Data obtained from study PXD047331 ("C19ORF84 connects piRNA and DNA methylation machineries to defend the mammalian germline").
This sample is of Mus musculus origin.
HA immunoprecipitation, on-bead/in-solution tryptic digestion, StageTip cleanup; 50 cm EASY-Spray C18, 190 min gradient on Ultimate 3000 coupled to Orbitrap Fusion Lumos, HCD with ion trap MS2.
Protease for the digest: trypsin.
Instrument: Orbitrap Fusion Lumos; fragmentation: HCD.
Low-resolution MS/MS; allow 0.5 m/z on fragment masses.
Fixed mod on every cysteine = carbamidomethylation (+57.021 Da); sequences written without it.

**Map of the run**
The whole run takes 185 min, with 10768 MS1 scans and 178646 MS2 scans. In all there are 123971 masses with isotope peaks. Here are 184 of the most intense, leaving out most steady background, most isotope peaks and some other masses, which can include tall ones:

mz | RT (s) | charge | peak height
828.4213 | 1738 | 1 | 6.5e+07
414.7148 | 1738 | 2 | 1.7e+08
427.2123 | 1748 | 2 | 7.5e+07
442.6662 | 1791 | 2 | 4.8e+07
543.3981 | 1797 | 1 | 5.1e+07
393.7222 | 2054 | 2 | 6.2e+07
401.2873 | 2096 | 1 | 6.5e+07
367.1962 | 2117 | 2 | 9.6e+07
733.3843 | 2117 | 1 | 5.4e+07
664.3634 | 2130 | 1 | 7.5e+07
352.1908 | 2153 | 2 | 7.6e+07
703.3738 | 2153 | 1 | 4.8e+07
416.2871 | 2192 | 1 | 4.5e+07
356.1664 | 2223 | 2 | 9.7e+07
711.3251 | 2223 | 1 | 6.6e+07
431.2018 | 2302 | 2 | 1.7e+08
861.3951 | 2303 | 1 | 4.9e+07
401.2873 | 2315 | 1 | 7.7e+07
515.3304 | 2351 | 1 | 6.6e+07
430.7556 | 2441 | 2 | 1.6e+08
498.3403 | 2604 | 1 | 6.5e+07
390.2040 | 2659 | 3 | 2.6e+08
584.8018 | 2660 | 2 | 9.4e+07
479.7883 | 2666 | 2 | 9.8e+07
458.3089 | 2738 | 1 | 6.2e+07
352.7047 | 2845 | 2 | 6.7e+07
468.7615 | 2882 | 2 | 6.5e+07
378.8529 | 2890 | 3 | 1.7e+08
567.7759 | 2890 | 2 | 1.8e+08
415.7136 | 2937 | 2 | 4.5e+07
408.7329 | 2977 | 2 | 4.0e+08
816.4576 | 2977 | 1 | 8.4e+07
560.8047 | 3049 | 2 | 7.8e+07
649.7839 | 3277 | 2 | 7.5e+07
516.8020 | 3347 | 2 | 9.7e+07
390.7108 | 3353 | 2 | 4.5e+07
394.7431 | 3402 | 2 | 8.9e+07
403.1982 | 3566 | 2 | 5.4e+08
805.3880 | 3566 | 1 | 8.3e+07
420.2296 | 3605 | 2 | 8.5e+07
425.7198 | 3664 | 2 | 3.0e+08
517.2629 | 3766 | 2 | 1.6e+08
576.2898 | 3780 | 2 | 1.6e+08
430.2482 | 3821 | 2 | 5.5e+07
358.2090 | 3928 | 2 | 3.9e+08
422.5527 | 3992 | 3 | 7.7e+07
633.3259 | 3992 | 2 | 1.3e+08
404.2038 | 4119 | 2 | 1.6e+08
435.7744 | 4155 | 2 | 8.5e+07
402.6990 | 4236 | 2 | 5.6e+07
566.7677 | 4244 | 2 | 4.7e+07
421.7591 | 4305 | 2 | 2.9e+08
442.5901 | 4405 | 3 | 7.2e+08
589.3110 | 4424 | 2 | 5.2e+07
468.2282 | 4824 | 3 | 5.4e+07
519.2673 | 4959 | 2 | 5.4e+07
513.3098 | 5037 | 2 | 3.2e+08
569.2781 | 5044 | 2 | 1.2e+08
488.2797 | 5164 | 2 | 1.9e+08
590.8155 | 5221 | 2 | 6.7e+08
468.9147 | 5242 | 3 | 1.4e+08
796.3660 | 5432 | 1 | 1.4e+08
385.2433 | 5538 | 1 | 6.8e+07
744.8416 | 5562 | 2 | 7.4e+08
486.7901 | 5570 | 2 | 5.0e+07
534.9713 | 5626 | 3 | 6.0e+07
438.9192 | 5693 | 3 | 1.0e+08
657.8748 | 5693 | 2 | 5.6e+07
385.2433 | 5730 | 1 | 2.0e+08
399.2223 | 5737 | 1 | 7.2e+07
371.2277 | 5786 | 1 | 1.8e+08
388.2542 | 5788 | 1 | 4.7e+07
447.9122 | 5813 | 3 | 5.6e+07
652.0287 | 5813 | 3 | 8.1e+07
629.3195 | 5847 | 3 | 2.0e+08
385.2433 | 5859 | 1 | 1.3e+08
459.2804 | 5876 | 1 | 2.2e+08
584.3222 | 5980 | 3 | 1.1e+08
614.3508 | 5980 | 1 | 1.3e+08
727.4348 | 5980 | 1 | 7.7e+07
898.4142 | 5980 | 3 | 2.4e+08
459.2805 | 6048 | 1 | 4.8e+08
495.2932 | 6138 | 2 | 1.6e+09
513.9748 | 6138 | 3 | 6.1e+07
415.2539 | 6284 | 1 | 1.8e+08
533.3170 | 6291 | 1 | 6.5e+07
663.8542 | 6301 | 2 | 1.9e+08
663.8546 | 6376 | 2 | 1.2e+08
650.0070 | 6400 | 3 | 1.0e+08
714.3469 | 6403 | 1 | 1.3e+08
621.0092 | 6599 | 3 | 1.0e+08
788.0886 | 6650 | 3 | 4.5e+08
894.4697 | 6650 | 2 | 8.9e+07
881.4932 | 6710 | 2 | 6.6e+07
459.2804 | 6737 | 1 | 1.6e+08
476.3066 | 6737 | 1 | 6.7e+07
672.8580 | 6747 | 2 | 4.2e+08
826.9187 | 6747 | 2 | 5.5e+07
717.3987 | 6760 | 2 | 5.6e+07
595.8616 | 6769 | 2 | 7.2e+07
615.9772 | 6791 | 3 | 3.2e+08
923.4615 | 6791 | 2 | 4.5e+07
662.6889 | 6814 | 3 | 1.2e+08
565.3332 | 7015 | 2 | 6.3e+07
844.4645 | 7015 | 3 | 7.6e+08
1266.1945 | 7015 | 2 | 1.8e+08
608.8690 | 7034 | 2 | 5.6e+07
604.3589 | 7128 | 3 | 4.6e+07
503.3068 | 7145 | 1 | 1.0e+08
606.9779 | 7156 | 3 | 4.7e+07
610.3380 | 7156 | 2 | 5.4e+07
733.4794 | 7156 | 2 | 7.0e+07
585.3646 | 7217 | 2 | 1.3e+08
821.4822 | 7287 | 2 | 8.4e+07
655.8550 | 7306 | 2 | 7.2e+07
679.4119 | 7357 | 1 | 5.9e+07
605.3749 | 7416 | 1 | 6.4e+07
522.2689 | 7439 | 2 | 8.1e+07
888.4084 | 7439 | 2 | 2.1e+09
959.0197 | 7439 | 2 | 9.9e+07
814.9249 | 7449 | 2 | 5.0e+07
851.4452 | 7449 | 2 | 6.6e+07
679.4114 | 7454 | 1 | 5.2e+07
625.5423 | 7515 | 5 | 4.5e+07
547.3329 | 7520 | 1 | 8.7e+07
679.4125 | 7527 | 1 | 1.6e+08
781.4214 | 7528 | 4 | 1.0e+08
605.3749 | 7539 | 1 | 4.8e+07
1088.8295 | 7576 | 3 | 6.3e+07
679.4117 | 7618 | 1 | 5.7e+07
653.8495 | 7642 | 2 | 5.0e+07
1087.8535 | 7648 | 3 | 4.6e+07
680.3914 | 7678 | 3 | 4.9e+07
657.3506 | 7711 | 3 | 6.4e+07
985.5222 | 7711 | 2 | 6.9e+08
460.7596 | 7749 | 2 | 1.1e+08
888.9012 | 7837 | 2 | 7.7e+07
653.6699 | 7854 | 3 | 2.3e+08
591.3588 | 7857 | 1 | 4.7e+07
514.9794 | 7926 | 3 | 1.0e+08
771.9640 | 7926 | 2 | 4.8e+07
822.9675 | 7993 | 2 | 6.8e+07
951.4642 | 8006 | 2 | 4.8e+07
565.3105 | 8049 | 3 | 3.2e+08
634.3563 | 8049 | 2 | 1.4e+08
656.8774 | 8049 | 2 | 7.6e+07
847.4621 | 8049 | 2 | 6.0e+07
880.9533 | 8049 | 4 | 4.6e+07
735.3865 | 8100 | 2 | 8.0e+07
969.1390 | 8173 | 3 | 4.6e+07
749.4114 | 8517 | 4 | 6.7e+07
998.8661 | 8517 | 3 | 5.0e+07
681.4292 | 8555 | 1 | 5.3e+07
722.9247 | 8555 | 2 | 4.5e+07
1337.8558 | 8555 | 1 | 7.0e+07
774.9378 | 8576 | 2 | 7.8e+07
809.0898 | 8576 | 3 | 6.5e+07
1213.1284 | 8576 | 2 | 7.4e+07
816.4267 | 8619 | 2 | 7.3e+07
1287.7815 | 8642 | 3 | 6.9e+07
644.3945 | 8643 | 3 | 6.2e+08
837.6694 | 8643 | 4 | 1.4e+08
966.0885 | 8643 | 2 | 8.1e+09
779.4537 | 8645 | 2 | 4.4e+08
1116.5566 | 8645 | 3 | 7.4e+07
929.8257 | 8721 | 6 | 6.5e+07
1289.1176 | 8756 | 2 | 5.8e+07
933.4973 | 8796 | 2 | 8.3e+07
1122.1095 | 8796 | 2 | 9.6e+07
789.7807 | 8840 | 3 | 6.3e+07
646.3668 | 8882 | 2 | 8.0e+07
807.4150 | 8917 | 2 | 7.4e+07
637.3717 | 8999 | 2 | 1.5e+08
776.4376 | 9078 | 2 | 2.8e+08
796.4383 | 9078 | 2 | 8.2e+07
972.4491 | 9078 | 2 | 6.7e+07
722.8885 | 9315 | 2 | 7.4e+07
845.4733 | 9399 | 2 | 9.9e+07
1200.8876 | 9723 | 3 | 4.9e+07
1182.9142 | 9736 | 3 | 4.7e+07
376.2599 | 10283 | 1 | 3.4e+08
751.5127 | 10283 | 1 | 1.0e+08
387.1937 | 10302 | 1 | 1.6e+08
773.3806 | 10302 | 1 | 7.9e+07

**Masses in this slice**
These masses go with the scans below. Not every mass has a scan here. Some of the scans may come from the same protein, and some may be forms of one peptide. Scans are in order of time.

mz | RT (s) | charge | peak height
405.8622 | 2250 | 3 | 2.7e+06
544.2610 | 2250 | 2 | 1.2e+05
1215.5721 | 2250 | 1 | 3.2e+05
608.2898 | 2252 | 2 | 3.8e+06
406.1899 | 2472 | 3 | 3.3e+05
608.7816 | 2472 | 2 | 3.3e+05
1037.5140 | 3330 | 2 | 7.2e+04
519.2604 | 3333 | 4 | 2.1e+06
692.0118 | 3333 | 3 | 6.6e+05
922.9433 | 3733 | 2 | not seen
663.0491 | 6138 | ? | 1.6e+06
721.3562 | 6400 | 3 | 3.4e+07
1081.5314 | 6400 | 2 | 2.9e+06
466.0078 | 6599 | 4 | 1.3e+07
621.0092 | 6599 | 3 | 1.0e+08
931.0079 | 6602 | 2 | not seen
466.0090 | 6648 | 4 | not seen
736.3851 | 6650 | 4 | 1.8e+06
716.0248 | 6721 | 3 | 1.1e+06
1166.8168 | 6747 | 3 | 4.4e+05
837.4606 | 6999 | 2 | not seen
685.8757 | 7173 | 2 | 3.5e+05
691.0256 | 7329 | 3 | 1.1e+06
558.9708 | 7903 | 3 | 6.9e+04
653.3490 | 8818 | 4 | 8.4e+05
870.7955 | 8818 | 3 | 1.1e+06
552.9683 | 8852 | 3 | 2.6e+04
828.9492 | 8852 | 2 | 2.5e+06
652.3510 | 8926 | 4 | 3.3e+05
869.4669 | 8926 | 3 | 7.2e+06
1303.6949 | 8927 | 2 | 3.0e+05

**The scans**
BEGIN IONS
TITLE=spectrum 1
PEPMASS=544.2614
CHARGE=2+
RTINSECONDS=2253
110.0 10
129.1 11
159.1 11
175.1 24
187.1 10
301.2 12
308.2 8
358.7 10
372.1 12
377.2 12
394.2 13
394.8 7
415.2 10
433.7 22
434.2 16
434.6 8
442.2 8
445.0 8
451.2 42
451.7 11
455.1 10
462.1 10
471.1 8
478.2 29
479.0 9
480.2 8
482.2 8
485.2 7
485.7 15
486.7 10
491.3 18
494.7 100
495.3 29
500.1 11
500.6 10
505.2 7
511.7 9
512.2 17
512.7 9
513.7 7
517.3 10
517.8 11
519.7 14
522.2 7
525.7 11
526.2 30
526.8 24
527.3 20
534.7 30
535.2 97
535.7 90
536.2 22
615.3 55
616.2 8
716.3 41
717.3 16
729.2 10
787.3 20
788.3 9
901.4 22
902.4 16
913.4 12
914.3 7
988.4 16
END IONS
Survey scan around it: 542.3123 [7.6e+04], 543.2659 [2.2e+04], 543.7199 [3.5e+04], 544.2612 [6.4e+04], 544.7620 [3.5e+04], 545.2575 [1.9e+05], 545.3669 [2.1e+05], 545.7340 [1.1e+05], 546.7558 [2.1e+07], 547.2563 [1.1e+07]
Call: VSNATHTSDR
Match probability: 99%
Alternatives: nothing close
From: Breast cancer anti-estrogen resistance protein 1 (Bcar1, Q61140)
Annotated peaks:
110.0: immonium H
159.1: a2
175.1: y1
187.1: b2
301.2: b3
308.2: y5²⁺
358.7: y6²⁺
372.1: b4
377.2: y3
394.2: y7²⁺
451.2: y8²⁺
455.1: b5-H2O
478.2: y4
479.0: y4 iso1
494.7: y9²⁺
535.2: p-H2O²⁺
615.3: y5
616.2: y5 iso1
716.3: y6
717.3: y6 iso1
787.3: y7
788.3: y7 iso1
901.4: y8
902.4: y8 iso1
913.4: b9
914.3: b9 iso1
988.4: y9

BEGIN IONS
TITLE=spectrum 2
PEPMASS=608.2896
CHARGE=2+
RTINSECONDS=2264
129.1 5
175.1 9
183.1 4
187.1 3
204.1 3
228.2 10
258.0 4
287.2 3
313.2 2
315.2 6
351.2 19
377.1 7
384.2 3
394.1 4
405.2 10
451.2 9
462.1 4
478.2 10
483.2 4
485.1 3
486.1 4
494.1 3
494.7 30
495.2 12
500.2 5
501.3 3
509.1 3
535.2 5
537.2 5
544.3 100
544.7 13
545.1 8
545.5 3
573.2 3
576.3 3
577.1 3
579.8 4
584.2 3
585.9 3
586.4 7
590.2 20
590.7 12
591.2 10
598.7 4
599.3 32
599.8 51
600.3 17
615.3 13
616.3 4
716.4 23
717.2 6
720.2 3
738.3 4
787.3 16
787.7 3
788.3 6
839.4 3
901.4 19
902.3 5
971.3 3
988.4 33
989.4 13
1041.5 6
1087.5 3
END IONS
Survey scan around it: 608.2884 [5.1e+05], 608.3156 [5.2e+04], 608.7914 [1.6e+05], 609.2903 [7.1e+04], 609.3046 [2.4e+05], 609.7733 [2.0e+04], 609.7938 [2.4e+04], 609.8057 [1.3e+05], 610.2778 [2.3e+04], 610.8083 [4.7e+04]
Against scan 1, the neutral mass is about 128.06 Da heavier. The two peak together, so the shorter may have broken off the longer in the ion source. Shared peaks include scan 1's y5, y6, y7, y7²⁺, y8, y8²⁺, y9 and y9²⁺. Moved by the same mass: that scan's b2 to 315.2 (b4 here), b4 to 500.2 (b6 here), b9 to 1041.5 (b11 here).
Call: GAVSNATHTSDR
Match probability: 99%
Alternatives: nothing close
From: Breast cancer anti-estrogen resistance protein 1 (Bcar1, Q61140)
Annotated peaks:
129.1: b2
175.1: y1
228.2: b3
287.2: a4
315.2: b4
377.1: y3
394.1: y7²⁺
451.2: y8²⁺
478.2: y4
483.2: b6-NH3
494.7: y9²⁺
500.2: b6
544.3: y10²⁺
579.8: y11²⁺
584.2: b7-NH3
599.3: p-H2O²⁺
615.3: y5
616.3: y5 iso1
716.4: y6
717.2: y6 iso1
720.2: b8-H2O
738.3: b8
787.3: y7
839.4: b9
901.4: y8
902.3: y8 iso1
971.3: y9-NH3
988.4: y9
989.4: y9 iso1
1041.5: b11
1087.5: y10

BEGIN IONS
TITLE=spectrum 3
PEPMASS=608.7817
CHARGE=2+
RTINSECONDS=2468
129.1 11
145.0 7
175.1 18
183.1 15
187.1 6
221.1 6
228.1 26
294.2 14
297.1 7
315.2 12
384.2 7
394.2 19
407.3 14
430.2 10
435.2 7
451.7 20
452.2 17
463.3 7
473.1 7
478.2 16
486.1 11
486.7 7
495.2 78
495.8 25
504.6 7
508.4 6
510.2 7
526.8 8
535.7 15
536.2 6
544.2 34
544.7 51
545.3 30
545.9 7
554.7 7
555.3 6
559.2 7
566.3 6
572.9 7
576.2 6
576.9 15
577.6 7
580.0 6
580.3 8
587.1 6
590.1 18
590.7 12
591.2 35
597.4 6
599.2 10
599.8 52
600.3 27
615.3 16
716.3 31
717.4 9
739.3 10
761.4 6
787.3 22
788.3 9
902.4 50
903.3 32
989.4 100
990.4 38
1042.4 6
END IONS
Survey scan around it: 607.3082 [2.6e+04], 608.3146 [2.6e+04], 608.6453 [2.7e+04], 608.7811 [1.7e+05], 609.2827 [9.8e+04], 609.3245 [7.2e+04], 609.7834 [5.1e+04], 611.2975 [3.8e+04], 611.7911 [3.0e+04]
Compared with scan 2, this peptide measures about 0.98 Da heavier. Recurring here: that scan's y1, y4, y5, y6, y7, y7²⁺, y9²⁺ and y10²⁺.
Call: GAVSN[Deamidated]ATHTSDR
Match probability: 99%
Alternatives: nothing close
From: Breast cancer anti-estrogen resistance protein 1 (Bcar1, Q61140)
Annotated peaks:
129.1: b2
175.1: y1
228.1: b3
297.1: b4-H2O
315.2: b4
394.2: y7²⁺
430.2: b5
451.7: y8²⁺
473.1: a6
478.2: y4
495.2: y9²⁺
535.7: y10-H2O²⁺
544.7: y10²⁺
580.3: y11²⁺
599.8: p-H2O²⁺
615.3: y5
716.3: y6
717.4: y6 iso1
739.3: b8
787.3: y7
788.3: y7 iso1
902.4: y8
903.3: y8 iso1
989.4: y9
990.4: y9 iso1
1042.4: b11

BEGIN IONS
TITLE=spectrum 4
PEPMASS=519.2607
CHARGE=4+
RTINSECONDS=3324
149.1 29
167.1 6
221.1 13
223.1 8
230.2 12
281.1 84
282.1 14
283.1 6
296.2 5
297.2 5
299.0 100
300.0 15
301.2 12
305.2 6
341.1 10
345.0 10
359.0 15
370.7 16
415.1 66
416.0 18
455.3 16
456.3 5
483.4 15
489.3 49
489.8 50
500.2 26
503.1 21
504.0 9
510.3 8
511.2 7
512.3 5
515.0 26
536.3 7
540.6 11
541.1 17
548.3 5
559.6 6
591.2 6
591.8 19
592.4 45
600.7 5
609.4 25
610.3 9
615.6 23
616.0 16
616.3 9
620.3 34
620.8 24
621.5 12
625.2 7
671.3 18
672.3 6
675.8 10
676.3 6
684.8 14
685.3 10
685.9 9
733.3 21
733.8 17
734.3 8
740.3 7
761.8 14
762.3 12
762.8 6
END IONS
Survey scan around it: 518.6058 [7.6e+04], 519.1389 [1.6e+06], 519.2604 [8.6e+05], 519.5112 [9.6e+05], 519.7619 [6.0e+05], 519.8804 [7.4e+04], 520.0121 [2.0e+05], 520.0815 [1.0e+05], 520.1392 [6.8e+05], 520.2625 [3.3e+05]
Call: TKAPGPGPEGSSSLHPNPTDK
Match probability: 99%
Alternatives: nothing close
From: Breast cancer anti-estrogen resistance protein 1 (Bcar1, Q61140)
Annotated peaks:
230.2: b2
305.2: b7²⁺
455.3: b5
456.3: b5 iso1
489.3: y14³⁺
515.0: p-H2O⁴⁺
548.3: y10²⁺
591.8: y11²⁺
609.4: b7
610.3: b7 iso1
620.3: y12²⁺
671.3: y6
672.3: y6 iso1
684.8: y13²⁺
733.3: y14²⁺
761.8: y15²⁺

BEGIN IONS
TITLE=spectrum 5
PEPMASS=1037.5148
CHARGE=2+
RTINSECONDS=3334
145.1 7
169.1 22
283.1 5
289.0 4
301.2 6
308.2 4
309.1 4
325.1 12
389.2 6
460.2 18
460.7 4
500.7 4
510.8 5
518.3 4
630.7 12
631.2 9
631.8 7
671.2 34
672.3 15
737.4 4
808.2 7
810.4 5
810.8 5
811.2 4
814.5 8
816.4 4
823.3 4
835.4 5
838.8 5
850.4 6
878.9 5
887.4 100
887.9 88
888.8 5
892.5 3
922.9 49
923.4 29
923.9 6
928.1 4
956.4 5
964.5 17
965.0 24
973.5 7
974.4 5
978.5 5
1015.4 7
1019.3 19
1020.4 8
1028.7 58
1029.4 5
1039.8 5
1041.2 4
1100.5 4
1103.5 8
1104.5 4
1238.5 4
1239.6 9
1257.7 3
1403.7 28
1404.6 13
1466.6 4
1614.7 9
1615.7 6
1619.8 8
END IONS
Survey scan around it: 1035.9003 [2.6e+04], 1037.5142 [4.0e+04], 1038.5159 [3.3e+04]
Call: TKAPGPGPEGSSSLHPNPTDK
Match probability: 99%
Alternatives: nothing close
From: Breast cancer anti-estrogen resistance protein 1 (Bcar1, Q61140)
Annotated peaks:
283.1: b3-H2O
301.2: b3
460.2: y4
671.2: y6
672.3: y6 iso1
810.4: y16²⁺
835.4: b9
887.4: y18²⁺
892.5: b10
922.9: y19²⁺
964.5: b20²⁺
1028.7: p-H2O²⁺
1239.6: y12
1403.7: b15
1404.6: b15 iso1
1614.7: b17
1615.7: b17 iso1
1619.8: y16

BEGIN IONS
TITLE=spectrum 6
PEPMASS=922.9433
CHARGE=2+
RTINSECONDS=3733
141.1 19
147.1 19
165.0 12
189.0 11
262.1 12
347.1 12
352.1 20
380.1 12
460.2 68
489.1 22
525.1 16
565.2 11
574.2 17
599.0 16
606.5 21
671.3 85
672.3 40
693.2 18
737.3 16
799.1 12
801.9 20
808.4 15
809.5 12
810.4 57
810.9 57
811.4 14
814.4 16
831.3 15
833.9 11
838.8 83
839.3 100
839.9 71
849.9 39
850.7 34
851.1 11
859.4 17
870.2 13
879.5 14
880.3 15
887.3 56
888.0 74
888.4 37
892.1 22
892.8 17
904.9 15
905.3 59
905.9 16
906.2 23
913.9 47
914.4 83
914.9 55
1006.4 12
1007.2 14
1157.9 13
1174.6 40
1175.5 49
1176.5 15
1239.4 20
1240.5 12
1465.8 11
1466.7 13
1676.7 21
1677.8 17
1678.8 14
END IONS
Relative to scan 5, this peptide measures about 229.14 Da lighter. Recurring here: that scan's y4, y6, y12, y16²⁺ and y18²⁺. Shifted by that mass, divided by the ion's charge: that scan's b9 to 606.5 (b7 here), b15 to 1174.6 (b13 here), b20²⁺ to 849.9 (b18²⁺ here).
Call: APGPGPEGSSSLHPNPTDK
Match probability: 99%
Alternatives: nothing close
From: Breast cancer anti-estrogen resistance protein 1 (Bcar1, Q61140)
Annotated peaks:
141.1: a2
147.1: y1
262.1: y2
352.1: a5
380.1: b5
460.2: y4
574.2: y5
606.5: b7
671.3: y6
672.3: y6 iso1
808.4: y7
810.4: y16²⁺
839.3: y17²⁺
849.9: b18²⁺
887.3: y18²⁺
913.9: p-H2O²⁺
1174.6: b13
1239.4: y12
1240.5: y12 iso1
1465.8: y14
1676.7: y17
1677.8: y17 iso1

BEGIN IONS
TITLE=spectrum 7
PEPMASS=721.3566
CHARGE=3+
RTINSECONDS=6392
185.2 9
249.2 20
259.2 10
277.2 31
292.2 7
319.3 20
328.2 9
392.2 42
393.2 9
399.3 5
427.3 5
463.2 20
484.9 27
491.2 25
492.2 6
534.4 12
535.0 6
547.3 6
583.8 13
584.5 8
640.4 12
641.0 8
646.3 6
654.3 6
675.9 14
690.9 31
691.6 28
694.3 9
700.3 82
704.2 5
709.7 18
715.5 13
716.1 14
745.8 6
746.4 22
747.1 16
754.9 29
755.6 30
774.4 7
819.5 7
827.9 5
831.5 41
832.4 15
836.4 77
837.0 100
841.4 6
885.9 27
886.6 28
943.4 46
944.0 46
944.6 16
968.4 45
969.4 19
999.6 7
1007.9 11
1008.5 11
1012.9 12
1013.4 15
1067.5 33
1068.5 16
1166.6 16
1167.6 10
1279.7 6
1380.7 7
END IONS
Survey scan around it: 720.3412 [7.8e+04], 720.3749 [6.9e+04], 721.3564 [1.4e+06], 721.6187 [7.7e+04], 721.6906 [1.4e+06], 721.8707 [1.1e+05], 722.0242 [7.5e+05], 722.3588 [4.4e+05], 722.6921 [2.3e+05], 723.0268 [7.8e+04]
Call: M[Oxidation]EDVYQTLVVHGQVLDSGR
Match probability: 99%
Alternatives: nothing close
From: Breast cancer anti-estrogen resistance protein 1 (Bcar1, Q61140)
Annotated peaks:
249.2: a2
259.2: b2-H2O
277.2: b2
319.3: y3
392.2: b3
393.2: b3 iso1
427.3: y12³⁺
463.2: a4
484.9: y9²⁺
491.2: b4
492.2: b4 iso1
534.4: y10²⁺
547.3: y5
583.8: y11²⁺
640.4: y12²⁺
646.3: y6
654.3: b5
690.9: y13²⁺
715.5: p-H2O³⁺
754.9: y14²⁺
774.4: y7
831.5: y8
832.4: y8 iso1
836.4: y15²⁺
885.9: y16²⁺
944.0: y17²⁺
968.4: y9
969.4: y9 iso1
1007.9: y18²⁺
1067.5: y10
1068.5: y10 iso1
1166.6: y11
1167.6: y11 iso1
1279.7: y12
1380.7: y13

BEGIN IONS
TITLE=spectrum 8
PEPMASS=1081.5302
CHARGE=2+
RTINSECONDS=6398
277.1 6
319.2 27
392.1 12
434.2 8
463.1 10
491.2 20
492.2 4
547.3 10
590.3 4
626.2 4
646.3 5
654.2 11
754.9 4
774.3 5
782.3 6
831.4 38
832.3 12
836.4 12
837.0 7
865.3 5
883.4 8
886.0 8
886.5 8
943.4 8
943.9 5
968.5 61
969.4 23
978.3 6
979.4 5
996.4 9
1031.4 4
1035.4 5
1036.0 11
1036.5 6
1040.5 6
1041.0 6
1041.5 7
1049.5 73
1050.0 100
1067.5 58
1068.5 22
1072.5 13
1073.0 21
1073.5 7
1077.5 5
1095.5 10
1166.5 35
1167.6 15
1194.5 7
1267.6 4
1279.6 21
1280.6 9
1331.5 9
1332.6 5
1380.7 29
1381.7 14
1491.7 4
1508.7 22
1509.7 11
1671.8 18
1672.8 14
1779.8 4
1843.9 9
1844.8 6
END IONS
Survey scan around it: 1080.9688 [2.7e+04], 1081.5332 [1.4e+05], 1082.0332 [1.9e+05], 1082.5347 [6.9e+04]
The same neutral mass as scan 7, at another charge and at about the same time. Recurring here: that scan's y8, y9, y10, y11, y12, y13, y14²⁺ and y15²⁺.
Call: M[Oxidation]EDVYQTLVVHGQVLDSGR
Match probability: 99%
Alternatives: nothing close
From: Breast cancer anti-estrogen resistance protein 1 (Bcar1, Q61140)
Annotated peaks:
277.1: b2
319.2: y3
392.1: b3
434.2: y4
463.1: a4
491.2: b4
492.2: b4 iso1
547.3: y5
626.2: a5
646.3: y6
654.2: b5
754.9: y14²⁺
774.3: y7
782.3: b6
831.4: y8
832.3: y8 iso1
836.4: y15²⁺
865.3: b7-H2O
883.4: b7
886.5: y16²⁺
943.4: y17²⁺
968.5: y9
969.4: y9 iso1
978.3: b8-H2O
996.4: b8
1049.5: y10-H2O
1067.5: y10
1068.5: y10 iso1
1072.5: p-H2O²⁺
1077.5: b9-H2O
1095.5: b9
1166.5: y11
1167.6: y11 iso1
1194.5: b10
1279.6: y12
1280.6: y12 iso1
1331.5: b11
1332.6: b11 iso1
1380.7: y13
1381.7: y13 iso1
1491.7: y14-NH3
1508.7: y14
1509.7: y14 iso1
1671.8: y15
1672.8: y15 iso1
1843.9: b16
1844.8: b16 iso1

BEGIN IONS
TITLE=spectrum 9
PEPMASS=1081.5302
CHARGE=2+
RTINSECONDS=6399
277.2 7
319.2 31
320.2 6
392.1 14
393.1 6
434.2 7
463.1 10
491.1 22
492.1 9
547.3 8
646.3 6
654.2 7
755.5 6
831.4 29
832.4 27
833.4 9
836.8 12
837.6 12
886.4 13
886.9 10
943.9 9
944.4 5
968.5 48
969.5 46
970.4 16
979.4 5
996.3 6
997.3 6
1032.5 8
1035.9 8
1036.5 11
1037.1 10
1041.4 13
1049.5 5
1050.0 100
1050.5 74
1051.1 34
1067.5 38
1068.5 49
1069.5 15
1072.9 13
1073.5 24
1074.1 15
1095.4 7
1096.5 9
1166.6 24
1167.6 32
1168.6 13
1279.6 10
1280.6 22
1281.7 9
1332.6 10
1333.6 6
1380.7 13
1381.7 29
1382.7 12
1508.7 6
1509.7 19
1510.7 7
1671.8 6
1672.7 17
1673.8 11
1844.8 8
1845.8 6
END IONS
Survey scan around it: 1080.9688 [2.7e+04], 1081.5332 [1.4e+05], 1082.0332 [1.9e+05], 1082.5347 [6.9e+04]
Same precursor as scan 8 and at about the same time. Recurring here: that scan's y8, y9, y10, y11, y12, y13, y14 and y15.
Call: M[Oxidation]EDVYQTLVVHGQVLDSGR
Match probability: 99%
Alternatives: nothing close
From: Breast cancer anti-estrogen resistance protein 1 (Bcar1, Q61140)
Annotated peaks:
277.2: b2
319.2: y3
392.1: b3
434.2: y4
463.1: a4
491.1: b4
492.1: b4 iso1
547.3: y5
646.3: y6
654.2: b5
831.4: y8
968.5: y9
979.4: b8-NH3
996.3: b8
1049.5: y10-H2O
1050.5: y10-NH3
1067.5: y10
1073.5: p-NH3²⁺
1095.4: b9
1166.6: y11
1279.6: y12
1380.7: y13
1508.7: y14
1671.8: y15

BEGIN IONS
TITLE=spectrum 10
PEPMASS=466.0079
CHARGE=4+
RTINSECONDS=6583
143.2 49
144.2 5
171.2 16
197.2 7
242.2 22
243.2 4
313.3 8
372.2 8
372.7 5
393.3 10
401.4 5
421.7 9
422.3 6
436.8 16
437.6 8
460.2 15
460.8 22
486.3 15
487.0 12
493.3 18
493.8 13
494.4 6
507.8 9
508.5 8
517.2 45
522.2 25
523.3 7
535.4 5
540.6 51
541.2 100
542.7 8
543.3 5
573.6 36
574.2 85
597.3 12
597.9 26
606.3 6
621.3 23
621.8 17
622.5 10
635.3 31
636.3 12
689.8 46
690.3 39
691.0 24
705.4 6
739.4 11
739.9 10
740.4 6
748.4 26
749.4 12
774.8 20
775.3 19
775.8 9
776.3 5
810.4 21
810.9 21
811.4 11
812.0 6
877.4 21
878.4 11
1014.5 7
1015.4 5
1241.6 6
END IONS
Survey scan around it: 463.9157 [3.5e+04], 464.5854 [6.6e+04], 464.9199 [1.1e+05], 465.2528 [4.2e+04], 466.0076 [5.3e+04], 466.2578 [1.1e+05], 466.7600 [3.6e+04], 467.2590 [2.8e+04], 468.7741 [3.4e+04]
Call: AAVAAVHGAVHELLEFAR
Match probability: 99%
Alternatives: nothing close
From: Breast cancer anti-estrogen resistance protein 1 (Bcar1, Q61140)
Annotated peaks:
143.2: b2
197.2: y3²⁺
242.2: b3
313.3: b4
393.3: y3
460.2: y12³⁺
507.8: y8²⁺
517.2: y14³⁺
522.2: y4
523.3: y4 iso1
540.6: y15³⁺
573.6: y16³⁺
597.3: y17³⁺
621.3: y11²⁺
635.3: y5
636.3: y5 iso1
689.8: y12²⁺
739.4: y13²⁺
748.4: y6 or b9
774.8: y14²⁺
810.4: y15²⁺
877.4: y7
878.4: y7 iso1
1014.5: y8
1015.4: y8 iso1
1241.6: y11

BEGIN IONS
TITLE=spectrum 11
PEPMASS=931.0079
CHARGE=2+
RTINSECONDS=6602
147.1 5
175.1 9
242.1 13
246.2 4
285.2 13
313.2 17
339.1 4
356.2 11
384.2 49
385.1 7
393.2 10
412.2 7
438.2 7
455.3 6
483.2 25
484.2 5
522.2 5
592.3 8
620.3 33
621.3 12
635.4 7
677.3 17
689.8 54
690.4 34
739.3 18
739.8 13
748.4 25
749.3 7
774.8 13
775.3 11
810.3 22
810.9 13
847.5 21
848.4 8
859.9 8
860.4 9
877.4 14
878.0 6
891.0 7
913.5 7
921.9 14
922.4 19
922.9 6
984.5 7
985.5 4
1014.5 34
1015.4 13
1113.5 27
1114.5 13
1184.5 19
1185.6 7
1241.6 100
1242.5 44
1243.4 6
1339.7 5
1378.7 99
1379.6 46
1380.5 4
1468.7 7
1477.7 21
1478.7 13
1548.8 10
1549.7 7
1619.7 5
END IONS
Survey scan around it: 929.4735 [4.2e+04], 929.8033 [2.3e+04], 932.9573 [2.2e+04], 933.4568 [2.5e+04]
Same neutral mass as scan 10, at another charge and at about the same time. The peaks in common include that scan's y5, y7, y8, y11, y12²⁺, y13²⁺, y14²⁺ and y15²⁺.
Call: AAVAAVHGAVHELLEFAR
Match probability: 99%
Alternatives: nothing close
From: Breast cancer anti-estrogen resistance protein 1 (Bcar1, Q61140)
Annotated peaks:
175.1: y1
242.1: b3
246.2: y2
285.2: a4
313.2: b4
356.2: a5
384.2: b5
385.1: b5 iso1
393.2: y3
455.3: a6
483.2: b6
484.2: b6 iso1
522.2: y4
592.3: a7
620.3: b7
621.3: b7 iso1
635.4: y5
677.3: b8
689.8: y12²⁺
739.3: y13²⁺
748.4: y6 or b9
774.8: y14²⁺
810.3: y15²⁺
847.5: b10
848.4: b10 iso1
859.9: y16²⁺
877.4: y7
921.9: p-H2O²⁺
984.5: b11
985.5: b11 iso1
1014.5: y8
1015.4: y8 iso1
1113.5: b12 or y9
1184.5: y10
1185.6: y10 iso1
1241.6: y11
1242.5: y11 iso1
1339.7: b14
1378.7: y12
1379.6: y12 iso1
1468.7: b15
1477.7: y13
1478.7: y13 iso1
1548.8: y14
1549.7: y14 iso1
1619.7: y15

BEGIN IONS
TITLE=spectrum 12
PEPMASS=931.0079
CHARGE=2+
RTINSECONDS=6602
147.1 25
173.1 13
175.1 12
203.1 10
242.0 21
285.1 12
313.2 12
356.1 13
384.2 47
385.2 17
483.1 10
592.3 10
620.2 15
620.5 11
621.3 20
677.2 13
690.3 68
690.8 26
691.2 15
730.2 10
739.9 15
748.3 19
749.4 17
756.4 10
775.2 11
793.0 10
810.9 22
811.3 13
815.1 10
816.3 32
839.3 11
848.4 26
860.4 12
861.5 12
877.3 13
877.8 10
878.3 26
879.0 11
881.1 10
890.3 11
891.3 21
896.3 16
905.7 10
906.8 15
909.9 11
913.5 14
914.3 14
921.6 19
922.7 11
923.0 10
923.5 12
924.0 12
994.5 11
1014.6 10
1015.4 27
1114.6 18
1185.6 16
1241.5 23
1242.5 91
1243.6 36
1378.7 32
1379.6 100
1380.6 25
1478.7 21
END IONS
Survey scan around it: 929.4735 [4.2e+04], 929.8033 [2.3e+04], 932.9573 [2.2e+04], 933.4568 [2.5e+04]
The same precursor as scan 11 and at about the same time. The peaks in common include scan 11's b7, b8, y1, y7, y8, y11, y12 and y12²⁺.
Call: AAVAAVHGAVHELLEFAR
Match probability: 99%
Alternatives: nothing close
From: Breast cancer anti-estrogen resistance protein 1 (Bcar1, Q61140)
Annotated peaks:
175.1: y1
242.0: b3
285.1: a4
313.2: b4
356.1: a5
384.2: b5
385.2: b5 iso1
483.1: b6
592.3: a7
620.2: b7
621.3: y11²⁺
677.2: b8
690.3: y12²⁺
748.3: y6 or b9
860.4: y7-NH3 or y16²⁺
877.3: y7
1014.6: y8
1241.5: y11
1378.7: y12

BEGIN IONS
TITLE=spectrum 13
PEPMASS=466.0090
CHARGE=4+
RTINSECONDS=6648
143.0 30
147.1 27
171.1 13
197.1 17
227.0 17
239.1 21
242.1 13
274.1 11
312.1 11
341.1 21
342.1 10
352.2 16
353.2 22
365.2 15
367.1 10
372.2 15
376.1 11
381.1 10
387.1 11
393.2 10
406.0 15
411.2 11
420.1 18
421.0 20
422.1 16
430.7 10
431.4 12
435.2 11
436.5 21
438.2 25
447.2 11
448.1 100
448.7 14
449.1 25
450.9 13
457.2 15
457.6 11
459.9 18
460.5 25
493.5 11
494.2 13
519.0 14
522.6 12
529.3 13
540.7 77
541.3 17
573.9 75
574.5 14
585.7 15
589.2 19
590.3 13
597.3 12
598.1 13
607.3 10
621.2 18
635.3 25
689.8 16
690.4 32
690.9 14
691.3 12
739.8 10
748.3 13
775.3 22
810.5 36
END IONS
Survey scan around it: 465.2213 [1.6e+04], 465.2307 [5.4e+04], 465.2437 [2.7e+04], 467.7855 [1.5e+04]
The same precursor as scan 10. Recurring here: that scan's b2, b3, y3, y5, y15²⁺, y15³⁺ and y16³⁺.
Call: AAVAAVHGAVHELLEFAR
Match probability: 99%
Alternatives: nothing close
From: Breast cancer anti-estrogen resistance protein 1 (Bcar1, Q61140)
Annotated peaks:
143.0: b2
242.1: b3
393.2: y3
540.7: y15³⁺
573.9: y16³⁺
635.3: y5
690.4: y12²⁺
748.3: b9 or y6
810.5: y15²⁺

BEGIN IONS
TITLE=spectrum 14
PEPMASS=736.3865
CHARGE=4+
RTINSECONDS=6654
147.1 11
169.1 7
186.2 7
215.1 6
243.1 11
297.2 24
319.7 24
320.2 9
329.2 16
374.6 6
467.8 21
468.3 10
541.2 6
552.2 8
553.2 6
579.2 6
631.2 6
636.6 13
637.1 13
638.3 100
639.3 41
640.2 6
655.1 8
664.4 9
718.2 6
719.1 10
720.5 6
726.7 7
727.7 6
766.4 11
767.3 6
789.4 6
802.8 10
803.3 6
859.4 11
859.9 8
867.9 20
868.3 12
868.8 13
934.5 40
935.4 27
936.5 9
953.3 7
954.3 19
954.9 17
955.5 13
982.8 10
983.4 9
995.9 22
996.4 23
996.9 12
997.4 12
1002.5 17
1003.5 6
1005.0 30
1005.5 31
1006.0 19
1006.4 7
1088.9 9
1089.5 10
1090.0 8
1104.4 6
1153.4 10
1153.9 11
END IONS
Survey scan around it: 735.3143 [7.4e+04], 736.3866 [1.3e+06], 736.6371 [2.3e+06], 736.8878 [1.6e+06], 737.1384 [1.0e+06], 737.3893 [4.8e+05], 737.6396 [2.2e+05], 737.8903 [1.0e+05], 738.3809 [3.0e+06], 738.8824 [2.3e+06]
Call: LEQEVSRPIDHDLANW[Trp->Kynurenin]TPAQPLVPGR
Match probability: 85%
Alternatives: nothing close
From: Breast cancer anti-estrogen resistance protein 1 (Bcar1, Q61140)
Annotated peaks:
243.1: b2
319.7: y6²⁺
329.2: y3
467.8: y9²⁺
541.2: y5
638.3: y6
639.3: y6 iso1
766.4: y7
767.3: y7 iso1
802.8: b14²⁺
859.4: b15²⁺
934.5: y9
935.4: y9 iso1
954.3: b16²⁺
995.9: b17-H2O²⁺
1002.5: y18²⁺
1005.5: b17²⁺
1089.5: b19²⁺
1153.4: b20²⁺

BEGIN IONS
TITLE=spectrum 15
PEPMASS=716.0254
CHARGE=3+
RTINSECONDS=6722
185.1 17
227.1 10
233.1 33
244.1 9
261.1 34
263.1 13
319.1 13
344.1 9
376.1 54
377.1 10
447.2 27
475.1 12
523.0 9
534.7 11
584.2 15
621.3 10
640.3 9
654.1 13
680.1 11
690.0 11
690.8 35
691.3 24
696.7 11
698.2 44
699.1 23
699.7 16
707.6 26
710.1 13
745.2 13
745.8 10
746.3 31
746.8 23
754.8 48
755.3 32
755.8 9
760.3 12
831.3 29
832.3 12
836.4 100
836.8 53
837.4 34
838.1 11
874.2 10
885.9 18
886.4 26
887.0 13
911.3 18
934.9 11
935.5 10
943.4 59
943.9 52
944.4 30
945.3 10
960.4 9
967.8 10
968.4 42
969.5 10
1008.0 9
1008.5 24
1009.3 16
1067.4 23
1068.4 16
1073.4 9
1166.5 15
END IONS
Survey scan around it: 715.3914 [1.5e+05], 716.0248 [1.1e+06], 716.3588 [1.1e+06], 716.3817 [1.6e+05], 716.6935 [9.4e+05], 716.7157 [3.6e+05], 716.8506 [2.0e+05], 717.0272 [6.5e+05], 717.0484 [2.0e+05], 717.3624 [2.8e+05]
Relative to scan 8, the neutral mass is about 15.99 Da lighter. Shared peaks include that scan's y8, y9, y10, y11, y14²⁺, y15²⁺, y16²⁺ and y17²⁺. Shifted by that mass: scan 8's b2 to 261.1, b3 to 376.1, b4 to 475.1.
Call: MEDVYQTLVVHGQVLDSGR
Match probability: 99%
Alternatives: nothing close
From: Breast cancer anti-estrogen resistance protein 1 (Bcar1, Q61140)
Annotated peaks:
233.1: a2
261.1: b2
319.1: y3
376.1: b3
377.1: b3 iso1
475.1: b4
534.7: y10²⁺
584.2: y11²⁺
640.3: y12²⁺
690.8: y13²⁺
710.1: p-H2O³⁺
754.8: y14²⁺
831.3: y8
832.3: y8 iso1
836.4: y15²⁺
886.4: y16²⁺
943.4: y17²⁺
968.4: y9
969.5: y9 iso1
1008.0: y18²⁺
1067.4: y10
1068.4: y10 iso1
1166.5: y11

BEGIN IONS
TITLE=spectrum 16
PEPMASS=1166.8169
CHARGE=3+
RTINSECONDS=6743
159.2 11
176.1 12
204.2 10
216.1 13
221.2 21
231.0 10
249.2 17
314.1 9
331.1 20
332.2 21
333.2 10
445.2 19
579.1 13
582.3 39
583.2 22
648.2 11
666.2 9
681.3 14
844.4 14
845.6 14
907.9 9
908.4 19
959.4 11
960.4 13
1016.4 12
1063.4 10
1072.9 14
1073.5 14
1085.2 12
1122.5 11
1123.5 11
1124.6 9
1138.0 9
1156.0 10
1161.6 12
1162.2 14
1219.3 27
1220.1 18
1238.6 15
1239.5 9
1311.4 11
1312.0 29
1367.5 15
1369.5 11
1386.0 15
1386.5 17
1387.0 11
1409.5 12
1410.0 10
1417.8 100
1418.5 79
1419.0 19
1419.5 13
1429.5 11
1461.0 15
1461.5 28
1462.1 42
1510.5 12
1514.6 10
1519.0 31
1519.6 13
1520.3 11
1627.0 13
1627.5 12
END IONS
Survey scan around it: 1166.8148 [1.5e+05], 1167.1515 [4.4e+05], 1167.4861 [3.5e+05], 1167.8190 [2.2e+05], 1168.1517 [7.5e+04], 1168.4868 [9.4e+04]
Call: FTSQDSPDGQYENSEGGWM[Oxidation]EDYDYVHLQGK
Match probability: 99%
Alternatives: nothing close
From: Breast cancer anti-estrogen resistance protein 1 (Bcar1, Q61140)
Annotated peaks:
159.2: immonium W
204.2: y2
221.2: a2
231.0: b2-H2O
249.2: b2
314.1: y3-H2O
332.2: y3
445.2: y4
579.1: b5
582.3: y5
666.2: b6
681.3: y6
844.4: y7
907.9: y15²⁺
959.4: y8
1063.4: b10
1072.9: y18²⁺
1122.5: y9
1311.4: y22²⁺
1409.5: b24²⁺
1461.0: y25²⁺
1519.0: b26-H2O²⁺ or b26-NH3²⁺

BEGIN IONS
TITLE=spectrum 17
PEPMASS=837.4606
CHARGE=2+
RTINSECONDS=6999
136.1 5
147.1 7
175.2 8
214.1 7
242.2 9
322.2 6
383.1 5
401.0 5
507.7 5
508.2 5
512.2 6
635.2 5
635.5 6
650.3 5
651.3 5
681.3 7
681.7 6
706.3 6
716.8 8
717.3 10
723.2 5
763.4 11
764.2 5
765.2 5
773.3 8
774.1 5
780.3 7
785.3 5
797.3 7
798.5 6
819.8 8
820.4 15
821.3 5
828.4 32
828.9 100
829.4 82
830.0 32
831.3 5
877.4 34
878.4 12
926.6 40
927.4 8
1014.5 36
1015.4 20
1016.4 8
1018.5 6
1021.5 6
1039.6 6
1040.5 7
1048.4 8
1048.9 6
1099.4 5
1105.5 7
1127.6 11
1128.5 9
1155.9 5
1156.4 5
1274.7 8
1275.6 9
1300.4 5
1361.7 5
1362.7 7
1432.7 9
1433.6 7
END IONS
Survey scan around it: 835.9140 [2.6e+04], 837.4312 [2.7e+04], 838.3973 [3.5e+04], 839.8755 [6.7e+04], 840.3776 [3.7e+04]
Call: QLASFLHGNASLLFR
Match probability: 99%
Alternatives: nothing close
From: Breast cancer anti-estrogen resistance protein 1 (Bcar1, Q61140)
Annotated peaks:
175.2: y1
214.1: a2
242.2: b2
322.2: y2
383.1: b4-NH3
507.7: y9²⁺
635.5: y5
706.3: y6
717.3: y13²⁺
780.3: b7-NH3
797.3: b7
820.4: y7
821.3: y7 iso1
828.4: p-H2O²⁺
829.4: p-NH3²⁺
877.4: y8
878.4: y8 iso1
1014.5: y9
1015.4: y9 iso1
1021.5: b10-H2O
1039.6: b10
1127.6: y10
1128.5: y10 iso1
1274.7: y11
1361.7: y12
1432.7: y13
1433.6: y13 iso1

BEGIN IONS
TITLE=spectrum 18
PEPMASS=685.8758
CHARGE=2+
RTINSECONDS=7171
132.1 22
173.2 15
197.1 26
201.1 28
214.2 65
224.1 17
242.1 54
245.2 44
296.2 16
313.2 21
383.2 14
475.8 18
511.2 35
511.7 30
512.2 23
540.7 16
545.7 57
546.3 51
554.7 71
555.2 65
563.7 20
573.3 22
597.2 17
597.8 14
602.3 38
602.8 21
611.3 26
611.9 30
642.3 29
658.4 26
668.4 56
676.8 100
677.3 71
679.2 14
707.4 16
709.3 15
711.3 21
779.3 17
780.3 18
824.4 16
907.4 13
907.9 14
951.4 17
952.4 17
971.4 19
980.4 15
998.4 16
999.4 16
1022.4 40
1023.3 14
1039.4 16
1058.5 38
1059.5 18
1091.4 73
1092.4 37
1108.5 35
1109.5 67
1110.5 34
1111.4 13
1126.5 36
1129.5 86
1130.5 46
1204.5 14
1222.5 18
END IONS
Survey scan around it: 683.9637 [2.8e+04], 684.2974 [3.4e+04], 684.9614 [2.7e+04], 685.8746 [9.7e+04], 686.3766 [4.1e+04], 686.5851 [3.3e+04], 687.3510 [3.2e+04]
Relative to scan 17, this peptide measures about 303.17 Da lighter. The peaks in common include that scan's b2 and b10. Shifted by that mass: scan 17's y9 to 711.3 (y7 here), y10 to 824.4 (y8 here), y11 to 971.4 (y9 here), y12 to 1058.5 (y10 here), y13 to 1129.5 (y11 here).
Call: QLASFLHGNASLL
Match probability: 99%
Alternatives: nothing close
From: Breast cancer anti-estrogen resistance protein 1 (Bcar1, Q61140)
Annotated peaks:
132.1: y1
214.2: a2
224.1: b2-H2O
242.1: b2
245.2: y2
296.2: b3-NH3
313.2: b3
383.2: b4-NH3
563.7: b11²⁺
642.3: b6-H2O
676.8: p-H2O²⁺
711.3: y7
779.3: b7-H2O
780.3: b7-NH3
824.4: y8
951.4: b9-NH3
971.4: y9
1022.4: b10-NH3
1023.3: b10-NH3 iso1
1039.4: b10
1058.5: y10
1059.5: y10 iso1
1108.5: b11-H2O
1109.5: b11-NH3
1110.5: b11-NH3 iso1
1126.5: b11
1129.5: y11
1130.5: y11 iso1
1222.5: b12-NH3

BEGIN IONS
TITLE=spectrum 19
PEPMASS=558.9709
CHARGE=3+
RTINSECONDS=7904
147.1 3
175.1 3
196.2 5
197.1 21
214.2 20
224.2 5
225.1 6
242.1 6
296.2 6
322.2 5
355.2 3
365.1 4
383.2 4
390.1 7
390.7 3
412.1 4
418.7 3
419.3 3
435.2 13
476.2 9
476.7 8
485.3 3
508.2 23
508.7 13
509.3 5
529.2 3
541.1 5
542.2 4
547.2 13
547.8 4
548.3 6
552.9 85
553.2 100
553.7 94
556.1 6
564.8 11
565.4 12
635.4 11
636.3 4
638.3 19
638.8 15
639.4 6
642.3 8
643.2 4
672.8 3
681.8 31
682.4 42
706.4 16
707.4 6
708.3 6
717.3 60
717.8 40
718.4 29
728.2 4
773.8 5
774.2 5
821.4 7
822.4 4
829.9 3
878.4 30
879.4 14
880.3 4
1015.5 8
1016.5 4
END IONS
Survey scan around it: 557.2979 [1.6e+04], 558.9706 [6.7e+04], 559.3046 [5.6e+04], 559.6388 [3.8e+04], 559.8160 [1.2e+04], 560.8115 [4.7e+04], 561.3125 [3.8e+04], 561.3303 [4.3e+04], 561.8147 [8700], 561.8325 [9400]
Compared with scan 17, this peptide measures about 0.98 Da heavier. Shared peaks include that scan's b2, y1, y2, y5, y6 and y13²⁺.
Call: QLASFLHGN[Deamidated]ASLLFR
Match probability: 98%
Alternatives: nothing close
From: Breast cancer anti-estrogen resistance protein 1 (Bcar1, Q61140)
Annotated peaks:
175.1: y1
214.2: a2
224.2: b2-H2O
225.1: b2-NH3
242.1: b2
296.2: b3-NH3
322.2: y2
383.2: b4-NH3
435.2: y3
476.2: b9-H2O²⁺
485.3: b9²⁺
508.2: y9²⁺
529.2: b5-H2O
547.2: b5
553.2: p-H2O³⁺
564.8: y10²⁺ or b11²⁺
635.4: y5
636.3: y5 iso1
638.3: y11²⁺
642.3: b6-H2O
643.2: b6-H2O iso1
681.8: y12²⁺
706.4: y6
707.4: y6 iso1
717.3: y13²⁺
821.4: y7
822.4: y7 iso1
878.4: y8
879.4: y8 iso1
1015.5: y9
1016.5: y9 iso1

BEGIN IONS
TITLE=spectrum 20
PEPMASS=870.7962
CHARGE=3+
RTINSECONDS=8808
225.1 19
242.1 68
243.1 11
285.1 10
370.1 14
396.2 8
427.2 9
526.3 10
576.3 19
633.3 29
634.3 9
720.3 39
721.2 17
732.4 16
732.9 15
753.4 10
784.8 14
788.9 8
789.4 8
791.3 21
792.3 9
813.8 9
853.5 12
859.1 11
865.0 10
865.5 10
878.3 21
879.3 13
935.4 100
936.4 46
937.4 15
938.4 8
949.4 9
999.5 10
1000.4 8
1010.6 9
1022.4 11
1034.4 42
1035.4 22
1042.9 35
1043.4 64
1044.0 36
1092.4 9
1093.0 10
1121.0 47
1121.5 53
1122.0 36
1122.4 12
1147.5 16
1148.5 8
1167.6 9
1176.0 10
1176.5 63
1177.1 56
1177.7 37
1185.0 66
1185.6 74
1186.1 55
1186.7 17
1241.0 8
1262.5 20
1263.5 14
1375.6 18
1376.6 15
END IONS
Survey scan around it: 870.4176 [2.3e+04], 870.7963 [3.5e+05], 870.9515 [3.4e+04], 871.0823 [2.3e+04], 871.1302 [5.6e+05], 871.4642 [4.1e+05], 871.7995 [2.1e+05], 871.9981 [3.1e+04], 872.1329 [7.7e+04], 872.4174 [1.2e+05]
Call: LQQGVSTTVAHLLDLVGSASGPGGW[Trp->Kynurenin]R
Match probability: 85%
Alternatives: nothing close
From: Breast cancer anti-estrogen resistance protein 1 (Bcar1, Q61140)
Annotated peaks:
225.1: b2-NH3
242.1: b2
370.1: b3
396.2: y8²⁺
427.2: b4
526.3: b5
576.3: y5
633.3: y6
634.3: y6 iso1
720.3: y7
721.2: y7 iso1
732.4: b14²⁺
789.4: b15²⁺
791.3: y8
792.3: y8 iso1
813.8: y16²⁺
865.0: p-H2O³⁺
878.3: y9
879.3: y9 iso1
935.4: y10
936.4: y10 iso1
949.4: y19²⁺
999.5: y20²⁺
1034.4: y11
1035.4: y11 iso1
1043.4: y21²⁺
1093.0: y22²⁺
1121.5: y23²⁺
1147.5: y12
1148.5: y12 iso1
1185.6: y24²⁺
1262.5: y13
1263.5: y13 iso1
1375.6: y14
1376.6: y14 iso1

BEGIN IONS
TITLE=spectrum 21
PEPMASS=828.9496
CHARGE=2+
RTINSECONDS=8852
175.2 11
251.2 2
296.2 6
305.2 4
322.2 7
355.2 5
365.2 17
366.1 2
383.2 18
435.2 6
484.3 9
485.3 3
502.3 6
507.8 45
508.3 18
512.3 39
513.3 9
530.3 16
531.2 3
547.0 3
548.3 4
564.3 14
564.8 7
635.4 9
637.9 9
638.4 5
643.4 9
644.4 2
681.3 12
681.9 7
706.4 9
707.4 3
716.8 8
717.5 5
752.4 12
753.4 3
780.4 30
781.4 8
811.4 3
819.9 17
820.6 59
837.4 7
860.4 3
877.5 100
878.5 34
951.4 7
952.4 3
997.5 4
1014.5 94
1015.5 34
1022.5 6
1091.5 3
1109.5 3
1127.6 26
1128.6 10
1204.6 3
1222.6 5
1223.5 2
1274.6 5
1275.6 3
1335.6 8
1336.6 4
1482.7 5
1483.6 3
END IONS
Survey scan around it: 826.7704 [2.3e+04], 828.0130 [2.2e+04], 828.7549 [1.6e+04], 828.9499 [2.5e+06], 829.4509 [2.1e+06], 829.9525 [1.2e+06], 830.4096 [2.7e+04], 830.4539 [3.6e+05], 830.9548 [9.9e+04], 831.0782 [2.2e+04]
Against scan 17, this peptide measures about 17.02 Da lighter. The peaks in common include scan 17's y2, y5, y6, y8, y9, y9²⁺, y10 and y11. Moved by the same mass: scan 17's b7 to 780.4, b10 to 1022.5.
Call: [Gln->pyro-Glu]-QLASFLHGNASLLFR
Match probability: 99%
Alternatives: nothing close
From: Breast cancer anti-estrogen resistance protein 1 (Bcar1, Q61140)
Annotated peaks:
175.2: y1
296.2: b3
305.2: y2-NH3
322.2: y2
355.2: a4
365.2: b4-H2O
383.2: b4
435.2: y3
502.3: a5
507.8: y9²⁺
512.3: b5-H2O
530.3: b5
548.3: y4
564.3: y10²⁺
635.4: y5
637.9: y11²⁺
643.4: b6
644.4: b6 iso1
681.3: y12²⁺
706.4: y6
707.4: y6 iso1
716.8: y13²⁺
752.4: a7
780.4: b7
781.4: b7 iso1
819.9: p-H2O²⁺
837.4: b8
860.4: y8-NH3
877.5: y8
878.5: y8 iso1
951.4: b9
952.4: b9 iso1
997.5: y9-NH3
1014.5: y9
1015.5: y9 iso1
1022.5: b10
1091.5: b11-H2O
1109.5: b11
1127.6: y10
1128.6: y10 iso1
1204.6: b12-H2O
1222.6: b12
1223.5: b12 iso1
1274.6: y11
1275.6: y11 iso1
1335.6: b13
1336.6: b13 iso1
1482.7: b14
1483.6: b14 iso1

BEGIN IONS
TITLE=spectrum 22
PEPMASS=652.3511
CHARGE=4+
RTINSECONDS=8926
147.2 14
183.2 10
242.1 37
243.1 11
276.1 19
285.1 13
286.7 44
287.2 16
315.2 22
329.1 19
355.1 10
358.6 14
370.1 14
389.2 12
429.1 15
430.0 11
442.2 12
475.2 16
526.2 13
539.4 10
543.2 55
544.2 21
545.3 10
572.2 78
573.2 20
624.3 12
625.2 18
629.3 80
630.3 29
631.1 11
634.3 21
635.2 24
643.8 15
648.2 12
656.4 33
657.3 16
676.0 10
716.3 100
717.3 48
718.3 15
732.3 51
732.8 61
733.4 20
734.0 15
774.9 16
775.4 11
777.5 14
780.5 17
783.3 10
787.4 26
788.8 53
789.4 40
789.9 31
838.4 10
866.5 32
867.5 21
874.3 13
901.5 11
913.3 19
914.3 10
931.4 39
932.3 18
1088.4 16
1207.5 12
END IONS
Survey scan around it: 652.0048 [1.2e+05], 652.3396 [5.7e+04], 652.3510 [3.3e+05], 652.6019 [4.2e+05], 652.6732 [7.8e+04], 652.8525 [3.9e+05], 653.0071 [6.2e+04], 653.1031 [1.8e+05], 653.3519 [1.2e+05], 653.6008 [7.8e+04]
Relative to scan 20, this peptide measures about 3.99 Da lighter. The peaks in common include that scan's b2, b3, b5 and b14²⁺. Moved by the same mass: scan 20's y5 to 572.2, y6 to 629.3, y7 to 716.3, y8 to 787.4, y9 to 874.3.
Call: LQQGVSTTVAHLLDLVGSASGPGGWR
Match probability: 99%
Alternatives: nothing close
From: Breast cancer anti-estrogen resistance protein 1 (Bcar1, Q61140)
Annotated peaks:
242.1: b2
286.7: y5²⁺
315.2: y6²⁺
358.6: y7²⁺
370.1: b3
475.2: y4
526.2: b5
572.2: y5
573.2: y5 iso1
629.3: y6
630.3: y6 iso1
716.3: y7
717.3: y7 iso1
732.8: b14²⁺
787.4: y8
788.8: b15²⁺
874.3: y9
901.5: b18-H2O²⁺
913.3: y10-H2O
931.4: y10
932.3: y10 iso1
1207.5: b25-H2O²⁺ or a12

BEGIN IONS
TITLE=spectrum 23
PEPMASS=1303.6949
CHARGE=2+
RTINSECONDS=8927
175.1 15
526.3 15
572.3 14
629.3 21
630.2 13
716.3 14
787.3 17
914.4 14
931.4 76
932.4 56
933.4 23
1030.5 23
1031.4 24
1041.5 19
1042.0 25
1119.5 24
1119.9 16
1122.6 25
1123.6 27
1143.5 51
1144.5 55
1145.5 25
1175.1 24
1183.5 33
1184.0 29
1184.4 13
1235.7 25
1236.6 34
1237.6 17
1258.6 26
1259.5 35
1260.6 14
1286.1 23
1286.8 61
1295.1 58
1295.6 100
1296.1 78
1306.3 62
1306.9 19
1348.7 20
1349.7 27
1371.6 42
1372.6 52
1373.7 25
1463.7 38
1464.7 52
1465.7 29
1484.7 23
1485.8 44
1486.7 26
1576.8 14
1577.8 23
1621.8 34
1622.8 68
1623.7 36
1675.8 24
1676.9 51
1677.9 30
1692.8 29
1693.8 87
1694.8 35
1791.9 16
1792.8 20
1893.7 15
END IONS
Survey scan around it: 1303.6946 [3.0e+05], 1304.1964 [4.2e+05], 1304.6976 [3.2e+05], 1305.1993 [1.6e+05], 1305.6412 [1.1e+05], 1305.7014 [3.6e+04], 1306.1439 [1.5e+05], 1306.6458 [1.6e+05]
The same neutral mass as scan 22, at another charge and at about the same time. Shared peaks include scan 22's b5, y5, y6, y7, y8 and y10.
Call: LQQGVSTTVAHLLDLVGSASGPGGWR
Match probability: 99%
Alternatives: nothing close
From: Breast cancer anti-estrogen resistance protein 1 (Bcar1, Q61140)
Annotated peaks:
175.1: y1
526.3: b5
572.3: y5
629.3: y6
716.3: y7
787.3: y8
914.4: b9
931.4: y10
932.4: y10 iso1
1030.5: y11
1041.5: y21²⁺
1122.6: b11
1123.6: b24²⁺
1143.5: y12
1183.5: y24²⁺
1235.7: b12
1258.6: y13
1295.6: p-NH3²⁺
1348.7: b13
1371.6: y14
1463.7: b14
1484.7: y15
1576.8: b15
1621.8: y16
1675.8: b16 or y17-NH3
1692.8: y17
1791.9: y18
1792.8: y18 iso1

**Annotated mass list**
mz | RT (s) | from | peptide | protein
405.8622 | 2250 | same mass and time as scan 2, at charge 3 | GAVSNATHTSDR | Bcar1
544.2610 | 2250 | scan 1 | VSNATHTSDR | Bcar1
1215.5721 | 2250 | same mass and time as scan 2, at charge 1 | GAVSNATHTSDR | Bcar1
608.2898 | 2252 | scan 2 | GAVSNATHTSDR | Bcar1
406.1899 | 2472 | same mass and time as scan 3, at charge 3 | GAVSN[Deamidated]ATHTSDR | Bcar1
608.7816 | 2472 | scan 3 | GAVSN[Deamidated]ATHTSDR | Bcar1
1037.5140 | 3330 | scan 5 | TKAPGPGPEGSSSLHPNPTDK | Bcar1
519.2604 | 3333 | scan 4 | TKAPGPGPEGSSSLHPNPTDK | Bcar1
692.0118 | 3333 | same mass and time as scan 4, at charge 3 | TKAPGPGPEGSSSLHPNPTDK | Bcar1
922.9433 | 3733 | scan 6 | APGPGPEGSSSLHPNPTDK | Bcar1
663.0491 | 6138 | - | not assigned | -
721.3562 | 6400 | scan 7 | M[Oxidation]EDVYQTLVVHGQVLDSGR | Bcar1
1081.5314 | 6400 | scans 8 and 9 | M[Oxidation]EDVYQTLVVHGQVLDSGR | Bcar1
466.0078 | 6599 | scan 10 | AAVAAVHGAVHELLEFAR | Bcar1
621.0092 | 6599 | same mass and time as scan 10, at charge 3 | AAVAAVHGAVHELLEFAR | Bcar1
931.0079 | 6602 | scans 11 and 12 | AAVAAVHGAVHELLEFAR | Bcar1
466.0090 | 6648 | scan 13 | AAVAAVHGAVHELLEFAR | Bcar1
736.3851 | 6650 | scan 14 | LEQEVSRPIDHDLANW[Trp->Kynurenin]TPAQPLVPGR | Bcar1
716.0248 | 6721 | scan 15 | MEDVYQTLVVHGQVLDSGR | Bcar1
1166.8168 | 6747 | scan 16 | FTSQDSPDGQYENSEGGWM[Oxidation]EDYDYVHLQGK | Bcar1
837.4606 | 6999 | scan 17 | QLASFLHGNASLLFR | Bcar1
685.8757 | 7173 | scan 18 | QLASFLHGNASLL | Bcar1
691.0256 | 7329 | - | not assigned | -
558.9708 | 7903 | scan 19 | QLASFLHGN[Deamidated]ASLLFR | Bcar1
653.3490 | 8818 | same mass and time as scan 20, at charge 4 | LQQGVSTTVAHLLDLVGSASGPGGW[Trp->Kynurenin]R | Bcar1
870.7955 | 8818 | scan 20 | LQQGVSTTVAHLLDLVGSASGPGGW[Trp->Kynurenin]R | Bcar1
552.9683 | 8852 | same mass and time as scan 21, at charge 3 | [Gln->pyro-Glu]-QLASFLHGNASLLFR | Bcar1
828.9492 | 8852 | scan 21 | [Gln->pyro-Glu]-QLASFLHGNASLLFR | Bcar1
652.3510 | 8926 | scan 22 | LQQGVSTTVAHLLDLVGSASGPGGWR | Bcar1
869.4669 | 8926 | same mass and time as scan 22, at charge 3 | LQQGVSTTVAHLLDLVGSASGPGGWR | Bcar1
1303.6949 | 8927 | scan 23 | LQQGVSTTVAHLLDLVGSASGPGGWR | Bcar1

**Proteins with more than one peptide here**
- Scans 1, 2, 3, 4, 5, 6, 7, 8, 9, 10, 11, 12, 13, 14, 15, 16, 17, 18, 19, 20, 21, 22 and 23: 11 peptides of Breast cancer anti-estrogen resistance protein 1 (Bcar1, Q61140). These scans cover residues 470-495, 510-539, 552-570, 596-610, 612-632, 647-676 and 711-736 of its 874 residues.